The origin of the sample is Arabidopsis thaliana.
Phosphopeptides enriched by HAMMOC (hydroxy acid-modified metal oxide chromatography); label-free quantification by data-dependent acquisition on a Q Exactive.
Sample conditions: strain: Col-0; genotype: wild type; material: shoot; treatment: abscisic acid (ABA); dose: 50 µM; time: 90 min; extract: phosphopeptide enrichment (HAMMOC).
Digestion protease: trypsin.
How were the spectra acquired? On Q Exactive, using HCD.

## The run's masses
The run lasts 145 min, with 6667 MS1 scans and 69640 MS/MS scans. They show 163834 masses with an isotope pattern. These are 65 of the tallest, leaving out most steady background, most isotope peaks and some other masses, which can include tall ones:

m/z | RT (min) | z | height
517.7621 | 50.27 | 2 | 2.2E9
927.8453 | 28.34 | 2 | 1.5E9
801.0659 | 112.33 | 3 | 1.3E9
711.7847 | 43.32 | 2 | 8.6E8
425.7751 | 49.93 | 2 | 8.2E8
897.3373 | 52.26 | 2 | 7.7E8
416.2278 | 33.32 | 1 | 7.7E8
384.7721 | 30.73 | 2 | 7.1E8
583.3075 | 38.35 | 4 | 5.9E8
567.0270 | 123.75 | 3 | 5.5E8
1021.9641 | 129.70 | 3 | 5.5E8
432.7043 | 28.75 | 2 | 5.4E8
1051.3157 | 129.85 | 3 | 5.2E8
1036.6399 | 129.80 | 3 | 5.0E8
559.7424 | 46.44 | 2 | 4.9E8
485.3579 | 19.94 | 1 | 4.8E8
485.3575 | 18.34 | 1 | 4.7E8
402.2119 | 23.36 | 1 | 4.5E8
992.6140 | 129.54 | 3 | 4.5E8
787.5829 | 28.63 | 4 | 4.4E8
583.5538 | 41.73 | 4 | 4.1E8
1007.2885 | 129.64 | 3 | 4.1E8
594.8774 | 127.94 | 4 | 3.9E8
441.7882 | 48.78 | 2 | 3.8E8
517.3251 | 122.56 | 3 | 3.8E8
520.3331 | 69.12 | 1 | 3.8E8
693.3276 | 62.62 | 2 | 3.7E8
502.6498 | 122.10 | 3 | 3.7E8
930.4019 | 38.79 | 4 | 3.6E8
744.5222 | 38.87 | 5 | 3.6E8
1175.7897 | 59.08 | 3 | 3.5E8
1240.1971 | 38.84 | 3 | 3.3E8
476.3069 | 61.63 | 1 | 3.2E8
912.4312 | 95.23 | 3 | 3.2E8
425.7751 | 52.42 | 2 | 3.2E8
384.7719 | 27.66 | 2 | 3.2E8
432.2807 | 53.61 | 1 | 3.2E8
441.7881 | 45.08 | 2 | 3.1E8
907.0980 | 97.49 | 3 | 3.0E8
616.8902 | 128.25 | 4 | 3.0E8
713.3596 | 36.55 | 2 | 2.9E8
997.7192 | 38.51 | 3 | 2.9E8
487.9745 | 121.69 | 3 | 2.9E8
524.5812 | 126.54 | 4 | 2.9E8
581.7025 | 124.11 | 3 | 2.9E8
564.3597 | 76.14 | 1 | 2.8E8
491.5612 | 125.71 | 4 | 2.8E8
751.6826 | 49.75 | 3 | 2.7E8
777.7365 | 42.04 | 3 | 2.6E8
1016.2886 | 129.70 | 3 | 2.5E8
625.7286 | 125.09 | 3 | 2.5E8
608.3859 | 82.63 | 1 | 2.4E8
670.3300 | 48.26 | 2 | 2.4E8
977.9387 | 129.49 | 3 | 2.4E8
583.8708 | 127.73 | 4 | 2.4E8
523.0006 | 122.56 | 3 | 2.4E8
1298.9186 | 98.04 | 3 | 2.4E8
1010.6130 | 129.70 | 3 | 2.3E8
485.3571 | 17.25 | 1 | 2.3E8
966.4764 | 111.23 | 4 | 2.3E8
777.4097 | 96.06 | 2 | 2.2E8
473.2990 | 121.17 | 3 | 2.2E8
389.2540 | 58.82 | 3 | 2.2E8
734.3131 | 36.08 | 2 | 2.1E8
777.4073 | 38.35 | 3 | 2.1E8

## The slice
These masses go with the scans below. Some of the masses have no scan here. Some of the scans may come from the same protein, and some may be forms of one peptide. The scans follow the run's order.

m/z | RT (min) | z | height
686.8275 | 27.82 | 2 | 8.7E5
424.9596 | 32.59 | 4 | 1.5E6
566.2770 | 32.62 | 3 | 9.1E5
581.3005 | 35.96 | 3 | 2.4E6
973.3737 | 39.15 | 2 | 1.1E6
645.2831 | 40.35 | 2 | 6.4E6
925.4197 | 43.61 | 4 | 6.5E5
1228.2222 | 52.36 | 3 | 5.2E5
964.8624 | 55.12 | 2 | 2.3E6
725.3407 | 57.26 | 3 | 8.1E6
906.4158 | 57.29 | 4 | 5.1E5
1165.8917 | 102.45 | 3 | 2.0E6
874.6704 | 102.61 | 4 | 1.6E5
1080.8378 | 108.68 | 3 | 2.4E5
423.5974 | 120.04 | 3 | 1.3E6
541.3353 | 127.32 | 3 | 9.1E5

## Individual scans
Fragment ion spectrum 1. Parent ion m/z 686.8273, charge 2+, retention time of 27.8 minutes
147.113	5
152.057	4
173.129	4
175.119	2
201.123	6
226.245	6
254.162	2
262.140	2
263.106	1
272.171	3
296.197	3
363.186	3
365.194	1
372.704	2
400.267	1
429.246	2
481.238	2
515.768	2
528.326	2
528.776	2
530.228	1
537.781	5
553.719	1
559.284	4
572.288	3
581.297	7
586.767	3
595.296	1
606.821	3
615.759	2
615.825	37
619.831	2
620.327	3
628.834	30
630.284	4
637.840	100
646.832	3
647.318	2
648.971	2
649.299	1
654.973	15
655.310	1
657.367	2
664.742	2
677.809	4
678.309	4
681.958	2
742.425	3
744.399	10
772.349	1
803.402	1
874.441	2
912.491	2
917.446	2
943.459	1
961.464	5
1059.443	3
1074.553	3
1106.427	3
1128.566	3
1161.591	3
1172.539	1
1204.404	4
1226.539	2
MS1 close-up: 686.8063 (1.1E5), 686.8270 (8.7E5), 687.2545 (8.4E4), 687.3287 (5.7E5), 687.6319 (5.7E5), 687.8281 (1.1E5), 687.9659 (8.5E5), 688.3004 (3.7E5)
Peak assignments: [(147.113, "y1+"), (173.129, "a2+"), (201.123, "b2+"), (262.140, "y2+"), (296.197, "b3-H2O+"), (363.186, "y3+"), (481.238, "y9-H3PO4++"), (530.228, "y9++"), (537.781, "y10-H3PO4++"), (581.297, "y11-H3PO4++"), (586.767, "y10++"), (630.284, "y11++"), (637.840, "precursor-H3PO4++"), (678.309, "precursor-NH3++"), (742.425, "b7+"), (803.402, "y7-H3PO4+"), (874.441, "y8-H3PO4+"), (912.491, "b9-H3PO4+"), (961.464, "y9-H3PO4+"), (1059.443, "y9+"), (1074.553, "y10-H3PO4+"), (1128.566, "b11-H3PO4+"), (1161.591, "y11-H3PO4+"), (1172.539, "y10+"), (1226.539, "b11+")]
Leading candidate: ISLSANRTS[+79.9663]TDK
Confidence: 70%
Close rivals: ISLSANRT[+79.9663]STDK, probability 25%
Same sequence; the site is what is uncertain.
Source protein: MAP3K epsilon protein kinase 1 (M3KE1, Q9LJD8) (or a close relative)

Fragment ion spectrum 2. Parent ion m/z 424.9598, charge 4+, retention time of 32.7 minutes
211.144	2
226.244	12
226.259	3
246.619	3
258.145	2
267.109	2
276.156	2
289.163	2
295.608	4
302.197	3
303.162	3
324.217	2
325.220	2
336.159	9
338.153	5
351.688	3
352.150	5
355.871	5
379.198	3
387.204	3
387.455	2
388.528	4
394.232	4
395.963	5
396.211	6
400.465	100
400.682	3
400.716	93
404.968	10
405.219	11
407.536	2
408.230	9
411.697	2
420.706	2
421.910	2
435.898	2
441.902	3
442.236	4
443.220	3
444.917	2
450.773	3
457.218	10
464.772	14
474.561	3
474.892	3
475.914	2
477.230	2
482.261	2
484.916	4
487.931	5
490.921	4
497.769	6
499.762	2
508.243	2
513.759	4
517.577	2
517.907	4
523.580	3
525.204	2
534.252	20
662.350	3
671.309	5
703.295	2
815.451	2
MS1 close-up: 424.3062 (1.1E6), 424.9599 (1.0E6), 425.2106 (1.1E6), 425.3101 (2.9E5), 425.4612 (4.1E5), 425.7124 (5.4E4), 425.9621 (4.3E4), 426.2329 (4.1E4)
Peak assignments: [(211.144, "internal-LP"), (246.619, "b4-H3PO4++"), (258.145, "y2-H2O+"), (267.109, "b2+"), (276.156, "y2+"), (295.608, "b4++"), (303.162, "b5-H3PO4++"), (336.159, "y6++"), (351.688, "b6-H3PO4++"), (352.150, "b5++"), (388.528, "b9+++"), (400.465, "precursor-H3PO4++++"), (400.716, "precursor-H3PO4++++ iso1"), (407.536, "b10+++"), (408.230, "b7-H3PO4++"), (420.706, "precursor-NH3++++"), (421.910, "y11+++"), (457.218, "b7++"), (464.772, "b8-H3PO4++"), (474.561, "b12+++"), (474.892, "b12+++ iso1"), (477.230, "y4+"), (497.769, "y9++"), (513.759, "b8++"), (517.577, "b13+++"), (517.907, "b13+++ iso1"), (534.252, "y5+"), (662.350, "b12-H3PO4++"), (671.309, "y6+"), (703.295, "b5+"), (815.451, "b7-H3PO4+")]
Leading candidate: HES[+79.9663]RLPLLHGSNEK
Confidence: 99%
Source protein: MAP3K epsilon protein kinase 1 (M3KE1, Q9LJD8)

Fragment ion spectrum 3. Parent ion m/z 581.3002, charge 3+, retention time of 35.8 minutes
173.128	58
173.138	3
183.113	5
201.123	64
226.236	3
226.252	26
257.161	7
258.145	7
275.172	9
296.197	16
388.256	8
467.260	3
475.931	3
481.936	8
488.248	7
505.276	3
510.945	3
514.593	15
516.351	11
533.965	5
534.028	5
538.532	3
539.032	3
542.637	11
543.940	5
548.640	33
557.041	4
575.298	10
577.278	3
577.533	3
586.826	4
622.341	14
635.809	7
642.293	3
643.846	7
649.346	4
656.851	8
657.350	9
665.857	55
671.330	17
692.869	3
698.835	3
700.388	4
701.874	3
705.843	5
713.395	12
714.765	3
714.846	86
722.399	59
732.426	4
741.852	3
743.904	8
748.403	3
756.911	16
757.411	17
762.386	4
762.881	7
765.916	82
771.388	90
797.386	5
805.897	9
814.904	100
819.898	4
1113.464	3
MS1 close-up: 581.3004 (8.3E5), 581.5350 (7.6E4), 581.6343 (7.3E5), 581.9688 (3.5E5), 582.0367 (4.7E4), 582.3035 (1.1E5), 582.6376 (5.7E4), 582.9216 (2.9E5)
Peak assignments: [(173.128, "a2+"), (183.113, "b2-H2O+"), (201.123, "b2+"), (257.161, "y2-H2O+"), (258.145, "y2-NH3+"), (275.172, "y2+"), (296.197, "b3-H2O+"), (388.256, "y3+"), (514.593, "y13+++"), (516.351, "y4+"), (548.640, "precursor-H3PO4+++"), (575.298, "precursor-H2O+++"), (586.826, "y10-H3PO4++"), (622.341, "y11-H3PO4++"), (635.809, "y10++"), (665.857, "y12-H3PO4++"), (671.330, "y11++"), (705.843, "y12-H2O++"), (714.846, "y12++"), (722.399, "y13-H3PO4++"), (732.426, "y6+"), (762.386, "y13-H2O++"), (762.881, "y13-NH3++"), (765.916, "y14-H3PO4++"), (771.388, "y13++"), (805.897, "y14-H2O++"), (814.904, "y14++")]
Leading candidate: ISLSANRTS[+79.9663]TDKLQK
Confidence: 70%
Close rivals: ISLSANRT[+79.9663]STDKLQK, probability 25%
Same sequence; the site is what is uncertain.
Source protein: MAP3K epsilon protein kinase 1 (M3KE1, Q9LJD8) (or a close relative)

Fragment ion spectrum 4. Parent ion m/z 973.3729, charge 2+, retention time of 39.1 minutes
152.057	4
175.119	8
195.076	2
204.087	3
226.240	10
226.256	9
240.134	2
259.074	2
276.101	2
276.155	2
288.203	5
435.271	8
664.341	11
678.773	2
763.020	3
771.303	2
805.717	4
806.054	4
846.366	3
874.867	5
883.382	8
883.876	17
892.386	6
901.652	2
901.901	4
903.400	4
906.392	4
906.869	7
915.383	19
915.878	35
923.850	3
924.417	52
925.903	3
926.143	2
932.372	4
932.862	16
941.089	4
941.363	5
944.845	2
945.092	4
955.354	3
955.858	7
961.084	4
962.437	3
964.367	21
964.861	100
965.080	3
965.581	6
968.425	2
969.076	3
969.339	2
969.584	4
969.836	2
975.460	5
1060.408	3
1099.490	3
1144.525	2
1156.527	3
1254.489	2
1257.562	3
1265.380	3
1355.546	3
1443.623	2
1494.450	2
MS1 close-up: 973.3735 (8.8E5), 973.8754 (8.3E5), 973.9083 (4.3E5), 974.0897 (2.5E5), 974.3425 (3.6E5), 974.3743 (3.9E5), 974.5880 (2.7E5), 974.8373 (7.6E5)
Peak assignments: [(175.119, "y1+"), (259.074, "b2-NH3+"), (276.101, "b2+"), (435.271, "y3+"), (664.341, "y6+"), (771.303, "y14++"), (955.354, "b9-H3PO4+"), (962.437, "y9-H3PO4+"), (964.367, "precursor-H2O++"), (964.861, "precursor-NH3++"), (1060.408, "y9+"), (1099.490, "y10-H3PO4+"), (1254.489, "y11+"), (1257.562, "y12-H3PO4+"), (1265.380, "b11-NH3+"), (1355.546, "y12+"), (1443.623, "y14-H3PO4+"), (1494.450, "b14-NH3+")]
Leading candidate: QM[+15.9949]EGETGHS[+79.9663]NDGGDLFR
Confidence: 99%
Source protein: MAP3K epsilon protein kinase 1 (M3KE1, Q9LJD8)

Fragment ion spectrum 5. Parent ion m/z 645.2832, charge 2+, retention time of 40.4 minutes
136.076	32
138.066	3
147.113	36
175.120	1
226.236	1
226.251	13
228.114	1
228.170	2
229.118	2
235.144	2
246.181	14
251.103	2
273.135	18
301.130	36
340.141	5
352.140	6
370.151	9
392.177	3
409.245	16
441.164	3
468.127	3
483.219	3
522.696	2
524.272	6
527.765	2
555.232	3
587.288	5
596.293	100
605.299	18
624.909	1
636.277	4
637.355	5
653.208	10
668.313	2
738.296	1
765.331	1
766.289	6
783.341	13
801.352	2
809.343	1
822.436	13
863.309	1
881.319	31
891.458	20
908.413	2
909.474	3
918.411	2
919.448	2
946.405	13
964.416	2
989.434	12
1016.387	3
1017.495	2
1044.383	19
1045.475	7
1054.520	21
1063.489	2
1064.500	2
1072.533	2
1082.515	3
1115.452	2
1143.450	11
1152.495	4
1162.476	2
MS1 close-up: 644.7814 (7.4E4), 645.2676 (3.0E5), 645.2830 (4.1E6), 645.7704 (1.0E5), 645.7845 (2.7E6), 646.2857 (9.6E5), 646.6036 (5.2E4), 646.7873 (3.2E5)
Peak assignments: [(136.076, "imm(Y)"), (147.113, "y1+"), (228.170, "y2-H2O+"), (229.118, "internal-LD"), (246.181, "y2+"), (273.135, "a2+"), (301.130, "b2+"), (370.151, "b3-H3PO4+"), (392.177, "b7-H3PO4++"), (409.245, "y3+"), (441.164, "b7++"), (468.127, "b3+"), (522.696, "b8++"), (524.272, "y4+"), (527.765, "y9-H3PO4++"), (555.232, "b5-H3PO4+"), (596.293, "precursor-H3PO4++"), (636.277, "precursor-H2O++"), (637.355, "y5+"), (653.208, "b5+"), (668.313, "b6-H3PO4+"), (738.296, "a6+"), (766.289, "b6+"), (783.341, "b7-H3PO4+"), (822.436, "y7+"), (863.309, "b7-H2O+"), (881.319, "b7+"), (891.458, "y8-H3PO4+"), (946.405, "b8-H3PO4+"), (989.434, "y8+"), (1016.387, "a8+"), (1044.383, "b8+"), (1045.475, "b9-H3PO4+"), (1054.520, "y9-H3PO4+"), (1115.452, "a9+"), (1143.450, "b9+"), (1152.495, "y9+")]
Leading candidate: HYS[+79.9663]GQLDYVK
Confidence: 99%
Source protein: MAP3K epsilon protein kinase 1 (M3KE1, Q9LJD8)

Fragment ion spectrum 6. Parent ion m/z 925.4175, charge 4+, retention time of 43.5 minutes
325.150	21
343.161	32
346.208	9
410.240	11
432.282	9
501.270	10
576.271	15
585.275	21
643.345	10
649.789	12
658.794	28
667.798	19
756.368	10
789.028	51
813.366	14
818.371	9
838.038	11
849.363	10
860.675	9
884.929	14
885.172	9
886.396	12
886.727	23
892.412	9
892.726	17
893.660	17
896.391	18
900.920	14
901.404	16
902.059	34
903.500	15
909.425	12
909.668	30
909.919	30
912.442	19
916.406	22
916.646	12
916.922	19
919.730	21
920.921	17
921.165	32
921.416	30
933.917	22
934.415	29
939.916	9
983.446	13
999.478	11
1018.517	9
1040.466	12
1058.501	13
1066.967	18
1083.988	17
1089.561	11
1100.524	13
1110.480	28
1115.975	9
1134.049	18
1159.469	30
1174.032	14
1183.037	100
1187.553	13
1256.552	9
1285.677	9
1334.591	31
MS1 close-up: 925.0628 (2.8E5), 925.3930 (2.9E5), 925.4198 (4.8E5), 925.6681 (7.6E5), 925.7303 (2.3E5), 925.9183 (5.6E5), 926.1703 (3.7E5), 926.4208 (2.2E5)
Peak assignments: [(343.161, "internal-NDL"), (432.282, "y4+"), (501.270, "b5+"), (585.275, "b12-H2O++"), (643.345, "y13++"), (658.794, "b13-H2O++"), (667.798, "b13++"), (789.028, "y23+++"), (838.038, "y24+++"), (884.929, "y18-H3PO4++"), (900.920, "precursor-H3PO4++++"), (909.425, "precursor-CH4SO++++"), (909.668, "precursor-CH4SO++++ iso1"), (909.919, "precursor-CH4SO++++ iso2"), (912.442, "b9+"), (916.922, "b18++"), (920.921, "precursor-H2O++++"), (921.165, "precursor-NH3++++"), (921.416, "precursor-NH3++++ iso1"), (933.917, "y18++"), (934.415, "y18++ iso1"), (983.446, "y19++"), (999.478, "b10+"), (1018.517, "y10+"), (1040.466, "y20++"), (1083.988, "y21++"), (1089.561, "y11+"), (1100.524, "b11+"), (1134.049, "y23-H3PO4++"), (1174.032, "y23-H2O++"), (1183.037, "y23++"), (1187.553, "b12+"), (1256.552, "y24++"), (1285.677, "y13+"), (1334.591, "b13+")]
Leading candidate: VSEGKPNEASTSM[+15.9949]PTSNVNQGDS[+79.9663]PVADGGKNDLATK
Confidence: 90%
Source protein: MAP3K epsilon protein kinase 1 (M3KE1, Q9LJD8)

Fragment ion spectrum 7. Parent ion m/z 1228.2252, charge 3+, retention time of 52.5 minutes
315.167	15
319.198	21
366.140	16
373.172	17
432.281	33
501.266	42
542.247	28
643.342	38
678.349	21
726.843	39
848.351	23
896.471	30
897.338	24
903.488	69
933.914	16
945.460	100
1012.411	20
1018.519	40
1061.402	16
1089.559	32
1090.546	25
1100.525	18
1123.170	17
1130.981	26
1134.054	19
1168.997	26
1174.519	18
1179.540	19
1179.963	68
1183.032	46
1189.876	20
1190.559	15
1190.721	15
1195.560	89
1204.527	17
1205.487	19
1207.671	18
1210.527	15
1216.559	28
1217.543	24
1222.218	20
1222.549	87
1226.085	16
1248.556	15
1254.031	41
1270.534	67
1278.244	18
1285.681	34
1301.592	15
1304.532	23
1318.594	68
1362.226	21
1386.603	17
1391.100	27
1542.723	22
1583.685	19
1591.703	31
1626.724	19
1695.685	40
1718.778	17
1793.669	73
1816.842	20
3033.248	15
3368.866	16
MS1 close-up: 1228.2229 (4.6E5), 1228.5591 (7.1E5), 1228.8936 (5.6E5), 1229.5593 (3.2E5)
Relative to scan 6, this peptide measures about 15.99 Da lighter. The peaks in common include scan 6's b11+, y4+, y10+, y11+, y13+, y13++, y18++ and y23++. Shifted by that mass, divided by the ion's charge: that scan's b13+ to 1318.594, y24++ to 1248.556.
Peak assignments: [(315.167, "internal-EGK"), (319.198, "y3+"), (373.172, "b4+"), (432.281, "y4+"), (501.266, "b5+"), (542.247, "b11-NH3++"), (643.342, "y13++"), (726.843, "y14++"), (903.488, "y9+"), (933.914, "y18++"), (1018.519, "y10+"), (1089.559, "y11+"), (1100.525, "b11+"), (1123.170, "y33+++"), (1134.054, "y23-H3PO4++"), (1174.519, "y23-NH3++"), (1183.032, "y23++"), (1195.560, "precursor-H3PO4+++"), (1222.218, "precursor-H2O+++"), (1222.549, "precursor-NH3+++"), (1248.556, "y24++"), (1285.681, "y13+"), (1318.594, "b13+"), (1542.723, "y31-H3PO4++"), (1591.703, "y31++"), (1816.842, "b18+")]
Leading candidate: VSEGKPNEASTSMPTSNVNQGDS[+79.9663]PVADGGKNDLATK
Confidence: 90%
Source protein: MAP3K epsilon protein kinase 1 (M3KE1, Q9LJD8)

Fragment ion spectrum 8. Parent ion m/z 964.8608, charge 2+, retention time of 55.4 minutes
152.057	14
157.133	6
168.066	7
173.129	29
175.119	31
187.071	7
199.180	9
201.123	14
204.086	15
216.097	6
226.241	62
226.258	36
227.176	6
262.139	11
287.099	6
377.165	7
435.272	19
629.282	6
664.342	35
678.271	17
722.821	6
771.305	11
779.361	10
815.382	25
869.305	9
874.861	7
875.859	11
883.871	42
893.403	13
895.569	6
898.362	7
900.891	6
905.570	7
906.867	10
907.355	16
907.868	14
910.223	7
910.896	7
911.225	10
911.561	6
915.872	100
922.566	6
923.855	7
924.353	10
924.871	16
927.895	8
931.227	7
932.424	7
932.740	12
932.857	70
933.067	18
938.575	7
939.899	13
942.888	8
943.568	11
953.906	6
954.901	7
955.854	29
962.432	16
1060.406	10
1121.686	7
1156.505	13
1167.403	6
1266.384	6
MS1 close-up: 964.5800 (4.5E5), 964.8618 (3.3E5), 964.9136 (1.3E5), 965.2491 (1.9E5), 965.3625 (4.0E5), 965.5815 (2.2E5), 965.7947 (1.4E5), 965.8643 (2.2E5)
Against scan 4, this peptide measures about 17.02 Da lighter. Shared peaks include that scan's y1+, y3+, y6+, y9+ and y14++.
Peak assignments: [(175.119, "y1+"), (287.099, "internal-NDG"), (435.272, "y3+"), (629.282, "y12-H3PO4++"), (664.342, "y6+"), (678.271, "y12++"), (771.305, "y14++"), (779.361, "y7+"), (869.305, "b8+"), (893.403, "y8+"), (915.872, "precursor-H3PO4++"), (932.857, "precursor-CH4SO++"), (955.854, "precursor-H2O++"), (962.432, "y9-H3PO4+"), (1060.406, "y9+"), (1156.505, "y11-H3PO4+"), (1167.403, "b11-H3PO4+")]
Leading candidate: [-17.0265]-QM[+15.9949]EGETGHS[+79.9663]NDGGDLFR
Confidence: 99%
Source protein: MAP3K epsilon protein kinase 1 (M3KE1, Q9LJD8)

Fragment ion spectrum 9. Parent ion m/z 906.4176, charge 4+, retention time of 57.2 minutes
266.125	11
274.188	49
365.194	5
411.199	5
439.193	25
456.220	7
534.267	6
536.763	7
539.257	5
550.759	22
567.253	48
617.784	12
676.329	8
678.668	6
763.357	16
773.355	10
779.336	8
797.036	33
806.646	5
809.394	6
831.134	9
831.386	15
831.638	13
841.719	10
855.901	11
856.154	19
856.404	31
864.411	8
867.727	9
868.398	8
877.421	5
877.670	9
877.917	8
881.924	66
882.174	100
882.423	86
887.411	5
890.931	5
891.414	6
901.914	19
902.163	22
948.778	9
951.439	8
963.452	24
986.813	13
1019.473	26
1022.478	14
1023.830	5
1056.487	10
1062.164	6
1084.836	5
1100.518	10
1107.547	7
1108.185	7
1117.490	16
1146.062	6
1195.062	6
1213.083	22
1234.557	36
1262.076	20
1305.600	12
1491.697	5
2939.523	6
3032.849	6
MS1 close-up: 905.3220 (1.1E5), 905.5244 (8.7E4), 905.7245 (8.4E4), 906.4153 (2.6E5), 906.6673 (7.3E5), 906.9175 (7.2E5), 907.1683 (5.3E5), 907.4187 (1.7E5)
Peak assignments: [(266.125, "internal-HQ"), (274.188, "y2+"), (365.194, "internal-VHQ"), (411.199, "a4+"), (439.193, "b4+"), (534.267, "internal-PDALH"), (539.257, "a5+"), (550.759, "b10++"), (567.253, "b5+"), (617.784, "y12++"), (676.329, "y6+"), (763.357, "y7+"), (773.355, "b21+++"), (779.336, "b7+"), (797.036, "b22+++"), (831.134, "y31++++"), (831.386, "y31++++ iso1"), (831.638, "y31++++ iso2"), (841.719, "y24+++"), (855.901, "y32++++"), (856.154, "y32++++ iso1"), (856.404, "y32++++ iso2"), (864.411, "y8+"), (867.727, "b24+++"), (881.924, "precursor-H3PO4++++"), (882.174, "precursor-H3PO4++++ iso1"), (882.423, "precursor-H3PO4++++ iso2"), (887.411, "y25+++"), (891.414, "b25+++"), (901.914, "precursor-H2O++++"), (902.163, "precursor-NH3++++"), (948.778, "y27+++"), (951.439, "y9+"), (963.452, "b9+"), (1019.473, "y29+++"), (1022.478, "y10+"), (1062.164, "y30+++"), (1100.518, "b10+"), (1146.062, "b22-H3PO4++"), (1195.062, "b22++"), (1213.083, "y24-H3PO4++"), (1234.557, "y12+"), (1262.076, "y24++"), (1305.600, "y13+"), (1491.697, "y15+")]
Leading candidate: SDVHQPDALHPDGDKPRVS[+79.9663]SVAPDASTSGTEDVR
Confidence: 80%
Close rivals: SDVHQPDALHPDGDKPRVSS[+79.9663]VAPDASTSGTEDVR, probability 10%
Same sequence; the site is what is uncertain.
Source protein: MAP3K epsilon protein kinase 1 (M3KE1, Q9LJD8)

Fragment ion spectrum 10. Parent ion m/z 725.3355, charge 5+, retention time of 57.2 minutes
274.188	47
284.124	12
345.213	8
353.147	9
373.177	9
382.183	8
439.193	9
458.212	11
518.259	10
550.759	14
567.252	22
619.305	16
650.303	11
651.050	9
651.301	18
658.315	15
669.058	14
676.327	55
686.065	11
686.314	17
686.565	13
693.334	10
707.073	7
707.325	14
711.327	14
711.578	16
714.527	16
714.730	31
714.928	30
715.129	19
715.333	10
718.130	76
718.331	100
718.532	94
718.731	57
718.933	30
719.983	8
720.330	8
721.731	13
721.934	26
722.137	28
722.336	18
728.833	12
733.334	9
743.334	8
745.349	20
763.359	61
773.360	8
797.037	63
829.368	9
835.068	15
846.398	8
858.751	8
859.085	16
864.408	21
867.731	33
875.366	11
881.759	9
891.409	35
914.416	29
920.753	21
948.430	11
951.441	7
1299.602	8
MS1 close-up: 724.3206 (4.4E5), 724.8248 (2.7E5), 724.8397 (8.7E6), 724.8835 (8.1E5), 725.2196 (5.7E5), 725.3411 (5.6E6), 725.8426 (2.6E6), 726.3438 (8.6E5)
Peak assignments: [(274.188, "y2+"), (284.124, "internal-PDA"), (373.177, "y7-H2O++"), (382.183, "y7++"), (439.193, "b4+"), (518.259, "y4+"), (550.759, "b10++"), (567.252, "b5+"), (619.305, "y5+"), (658.315, "y6-H2O+"), (676.327, "y6+"), (721.731, "precursor-H2O^5"), (721.934, "precursor-NH3^5"), (722.137, "precursor-NH3^5 iso1"), (722.336, "precursor-NH3^5 iso2"), (745.349, "y7-H2O+"), (763.359, "y7+"), (773.360, "b21+++"), (797.037, "b22+++"), (846.398, "y8-H2O+"), (864.408, "y8+"), (867.731, "b24+++"), (891.409, "b25+++"), (948.430, "y18-H2O++"), (951.441, "y9+")]
Leading candidate: SDVHQPDALHPDGDKPRVSS[+79.9663]VAPDASTSGTEDVR
Confidence: 45%
Close rivals: SDVHQPDALHPDGDKPRVS[+79.9663]SVAPDASTSGTEDVR, probability 40%
Same sequence; the site is what is uncertain.
Source protein: MAP3K epsilon protein kinase 1 (M3KE1, Q9LJD8)

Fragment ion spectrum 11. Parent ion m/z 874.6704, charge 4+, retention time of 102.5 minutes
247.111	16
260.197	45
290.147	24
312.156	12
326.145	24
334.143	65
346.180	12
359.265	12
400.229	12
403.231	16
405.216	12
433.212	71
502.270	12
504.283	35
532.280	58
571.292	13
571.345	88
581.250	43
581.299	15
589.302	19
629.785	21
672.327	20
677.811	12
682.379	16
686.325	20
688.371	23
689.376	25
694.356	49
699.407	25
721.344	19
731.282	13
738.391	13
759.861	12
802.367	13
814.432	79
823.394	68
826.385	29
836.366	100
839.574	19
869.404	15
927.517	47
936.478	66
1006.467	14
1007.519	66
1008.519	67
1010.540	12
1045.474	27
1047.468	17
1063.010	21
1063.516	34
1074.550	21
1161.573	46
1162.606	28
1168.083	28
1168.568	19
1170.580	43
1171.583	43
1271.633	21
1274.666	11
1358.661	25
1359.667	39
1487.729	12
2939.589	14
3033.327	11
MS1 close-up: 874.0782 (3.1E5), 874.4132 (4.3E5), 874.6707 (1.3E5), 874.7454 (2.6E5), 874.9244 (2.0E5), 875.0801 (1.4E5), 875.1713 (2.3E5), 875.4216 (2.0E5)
Peak assignments: [(260.197, "y2+"), (312.156, "internal-PDV"), (326.145, "internal-PNN"), (359.265, "y3+"), (571.345, "y5+"), (581.250, "b10++"), (581.299, "y10++"), (629.785, "b11++"), (677.811, "b12-NH3++"), (682.379, "y6-NH3+"), (686.325, "b12++"), (699.407, "y6+"), (721.344, "b6+"), (738.391, "b7-H3PO4+"), (759.861, "b13++"), (814.432, "y7+"), (836.366, "b7+"), (927.517, "y8+"), (1047.468, "b9+"), (1063.010, "y19++"), (1063.516, "y19++ iso1"), (1074.550, "y9+"), (1161.573, "y10+"), (1168.083, "y21++"), (1274.666, "y11+")]
Leading candidate: VRS[+79.9663]GQLDPNNPIFGQNETSSLSM[+15.9949]IDQPDVLK
Confidence: 99%
Source protein: MAP3K epsilon protein kinase 1 (M3KE1, Q9LJD8)

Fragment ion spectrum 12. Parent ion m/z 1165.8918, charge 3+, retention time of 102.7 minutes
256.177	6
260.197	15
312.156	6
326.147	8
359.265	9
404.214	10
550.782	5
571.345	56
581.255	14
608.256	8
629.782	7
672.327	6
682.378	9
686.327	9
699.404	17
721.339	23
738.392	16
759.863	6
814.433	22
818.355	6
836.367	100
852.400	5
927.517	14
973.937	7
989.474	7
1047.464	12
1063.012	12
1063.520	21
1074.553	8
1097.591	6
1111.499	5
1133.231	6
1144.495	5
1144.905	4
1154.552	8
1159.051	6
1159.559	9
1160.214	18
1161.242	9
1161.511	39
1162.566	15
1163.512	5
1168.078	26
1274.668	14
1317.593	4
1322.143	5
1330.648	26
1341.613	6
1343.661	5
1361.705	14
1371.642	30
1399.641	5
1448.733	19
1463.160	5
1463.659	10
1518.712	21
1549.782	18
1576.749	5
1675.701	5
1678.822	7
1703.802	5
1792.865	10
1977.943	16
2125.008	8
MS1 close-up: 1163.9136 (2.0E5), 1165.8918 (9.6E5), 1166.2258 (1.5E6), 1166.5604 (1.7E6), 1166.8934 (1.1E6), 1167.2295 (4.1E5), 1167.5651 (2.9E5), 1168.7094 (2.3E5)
Same neutral mass as scan 11, in a different charge state and at about the same time. Shared peaks include that scan's y5+, y6+, y7+, y8+, y9+, y11+, y19++ and y21++.
Peak assignments: [(256.177, "b2+"), (260.197, "y2+"), (312.156, "internal-PDV"), (326.147, "internal-PNN"), (359.265, "y3+"), (571.345, "y5+"), (581.255, "b10++"), (608.256, "b5+"), (629.782, "b11++"), (682.378, "y6-NH3+"), (686.327, "b12++"), (699.404, "y6+"), (721.339, "b6+"), (738.392, "b7-H3PO4+"), (759.863, "b13++"), (814.433, "y7+"), (818.355, "b7-H2O+"), (836.367, "b7+"), (852.400, "b15++"), (927.517, "y8+"), (973.937, "b17++"), (989.474, "y18++"), (1047.464, "b9+"), (1063.012, "y19++"), (1063.520, "b10-H3PO4+"), (1074.553, "y9+"), (1097.591, "y10-CH4SO+"), (1111.499, "b20++"), (1133.231, "precursor-H3PO4+++"), (1159.559, "y21-NH3++"), (1160.214, "precursor-NH3+++"), (1161.511, "b10+"), (1162.566, "b22-H3PO4++"), (1168.078, "y21++"), (1274.668, "y11+"), (1322.143, "y24-NH3++"), (1330.648, "y24++"), (1341.613, "b24++"), (1361.705, "y12+"), (1371.642, "b12+"), (1448.733, "y13+"), (1463.160, "b26++"), (1463.659, "b26++ iso1"), (1518.712, "b13+"), (1549.782, "y14+"), (1678.822, "y15+"), (1703.802, "b15+"), (1792.865, "y16+"), (1977.943, "y18+"), (2125.008, "y19+")]
Leading candidate: VRS[+79.9663]GQLDPNNPIFGQNETSSLSM[+15.9949]IDQPDVLK
Confidence: 99%
Source protein: MAP3K epsilon protein kinase 1 (M3KE1, Q9LJD8)

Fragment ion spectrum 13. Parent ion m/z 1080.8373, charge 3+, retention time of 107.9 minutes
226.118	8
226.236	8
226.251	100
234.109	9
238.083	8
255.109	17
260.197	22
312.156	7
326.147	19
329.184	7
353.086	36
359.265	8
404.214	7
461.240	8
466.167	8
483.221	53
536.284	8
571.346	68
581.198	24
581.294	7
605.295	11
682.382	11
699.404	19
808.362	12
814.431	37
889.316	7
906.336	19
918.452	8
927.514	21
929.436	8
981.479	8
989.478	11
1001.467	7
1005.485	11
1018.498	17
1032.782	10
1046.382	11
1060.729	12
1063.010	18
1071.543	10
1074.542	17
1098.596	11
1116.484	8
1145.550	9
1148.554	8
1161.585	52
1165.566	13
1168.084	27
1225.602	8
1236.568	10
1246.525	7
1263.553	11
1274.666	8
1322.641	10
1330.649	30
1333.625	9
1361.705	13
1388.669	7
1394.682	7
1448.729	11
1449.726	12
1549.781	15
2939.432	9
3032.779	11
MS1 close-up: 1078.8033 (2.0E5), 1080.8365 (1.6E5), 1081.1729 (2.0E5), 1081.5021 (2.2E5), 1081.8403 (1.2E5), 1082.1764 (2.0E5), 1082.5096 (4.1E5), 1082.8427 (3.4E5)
Relative to scan 11, the neutral mass is about 255.16 Da lighter. Recurring here: scan 11's y7+, y8+, y9+, y10+, y10++, y11+, y19++ and y21++. Moved by the same mass: that scan's b7+ to 581.198 (b5+ here).
Peak assignments: [(226.118, "internal-QP"), (255.109, "b3-H3PO4+"), (260.197, "y2+"), (312.156, "internal-PDV"), (326.147, "internal-PNN"), (353.086, "b3+"), (359.265, "y3+"), (461.240, "internal-LSM[+15.9949]I"), (466.167, "b4+"), (483.221, "b5-H3PO4+"), (536.284, "internal-PNNPI"), (571.346, "y5+"), (581.198, "b5+"), (581.294, "y10++"), (682.382, "y6-NH3+"), (699.404, "y6+"), (808.362, "b8-H3PO4+"), (814.431, "y7+"), (889.316, "b8-NH3+"), (906.336, "b8+"), (927.514, "y8+"), (989.478, "y18++"), (1018.498, "b10-H3PO4+"), (1063.010, "y19++"), (1074.542, "y9+"), (1116.484, "b10+"), (1161.585, "y10+"), (1165.566, "b11-H3PO4+"), (1168.084, "y21++"), (1246.525, "b11-NH3+"), (1263.553, "b11+"), (1274.666, "y11+"), (1330.649, "y24++"), (1361.705, "y12+"), (1448.729, "y13+"), (1449.726, "y13+ iso1"), (1549.781, "y14+")]
Leading candidate: S[+79.9663]GQLDPNNPIFGQNETSSLSM[+15.9949]IDQPDVLK
Confidence: 99%
Source protein: MAP3K epsilon protein kinase 1 (M3KE1, Q9LJD8)

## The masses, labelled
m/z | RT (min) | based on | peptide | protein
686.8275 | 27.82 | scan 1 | ISLSANRTS[+79.9663]TDK (site uncertain) | M3KE1 (or a close relative)
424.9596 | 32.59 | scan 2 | HES[+79.9663]RLPLLHGSNEK | M3KE1
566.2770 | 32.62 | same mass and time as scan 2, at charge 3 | HES[+79.9663]RLPLLHGSNEK | M3KE1
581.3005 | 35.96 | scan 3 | ISLSANRTS[+79.9663]TDKLQK (site uncertain) | M3KE1 (or a close relative)
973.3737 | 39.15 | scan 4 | QM[+15.9949]EGETGHS[+79.9663]NDGGDLFR | M3KE1
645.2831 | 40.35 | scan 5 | HYS[+79.9663]GQLDYVK | M3KE1
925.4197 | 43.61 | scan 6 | VSEGKPNEASTSM[+15.9949]PTSNVNQGDS[+79.9663]PVADGGKNDLATK | M3KE1
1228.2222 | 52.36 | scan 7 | VSEGKPNEASTSMPTSNVNQGDS[+79.9663]PVADGGKNDLATK | M3KE1
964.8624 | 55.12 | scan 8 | [-17.0265]-QM[+15.9949]EGETGHS[+79.9663]NDGGDLFR | M3KE1
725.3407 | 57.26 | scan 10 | SDVHQPDALHPDGDKPRVSS[+79.9663]VAPDASTSGTEDVR (site uncertain) | M3KE1
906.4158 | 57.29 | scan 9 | SDVHQPDALHPDGDKPRVS[+79.9663]SVAPDASTSGTEDVR (site uncertain) | M3KE1
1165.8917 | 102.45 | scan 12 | VRS[+79.9663]GQLDPNNPIFGQNETSSLSM[+15.9949]IDQPDVLK | M3KE1
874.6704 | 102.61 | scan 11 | VRS[+79.9663]GQLDPNNPIFGQNETSSLSM[+15.9949]IDQPDVLK | M3KE1
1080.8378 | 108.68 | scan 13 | S[+79.9663]GQLDPNNPIFGQNETSSLSM[+15.9949]IDQPDVLK | M3KE1
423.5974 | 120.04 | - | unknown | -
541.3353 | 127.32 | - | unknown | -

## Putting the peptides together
- Scans 1, 2, 3, 4, 5, 6, 7, 8, 9, 10, 11, 12 and 13: 9 peptides of MAP3K epsilon protein kinase 1 (M3KE1, Q9LJD8). These scans cover residues 481-516, 525-541, 786-816, 836-869, 874-888, 920-929 and 937-950 of its 1368 residues. 2 of the peptides could also come from a close relative.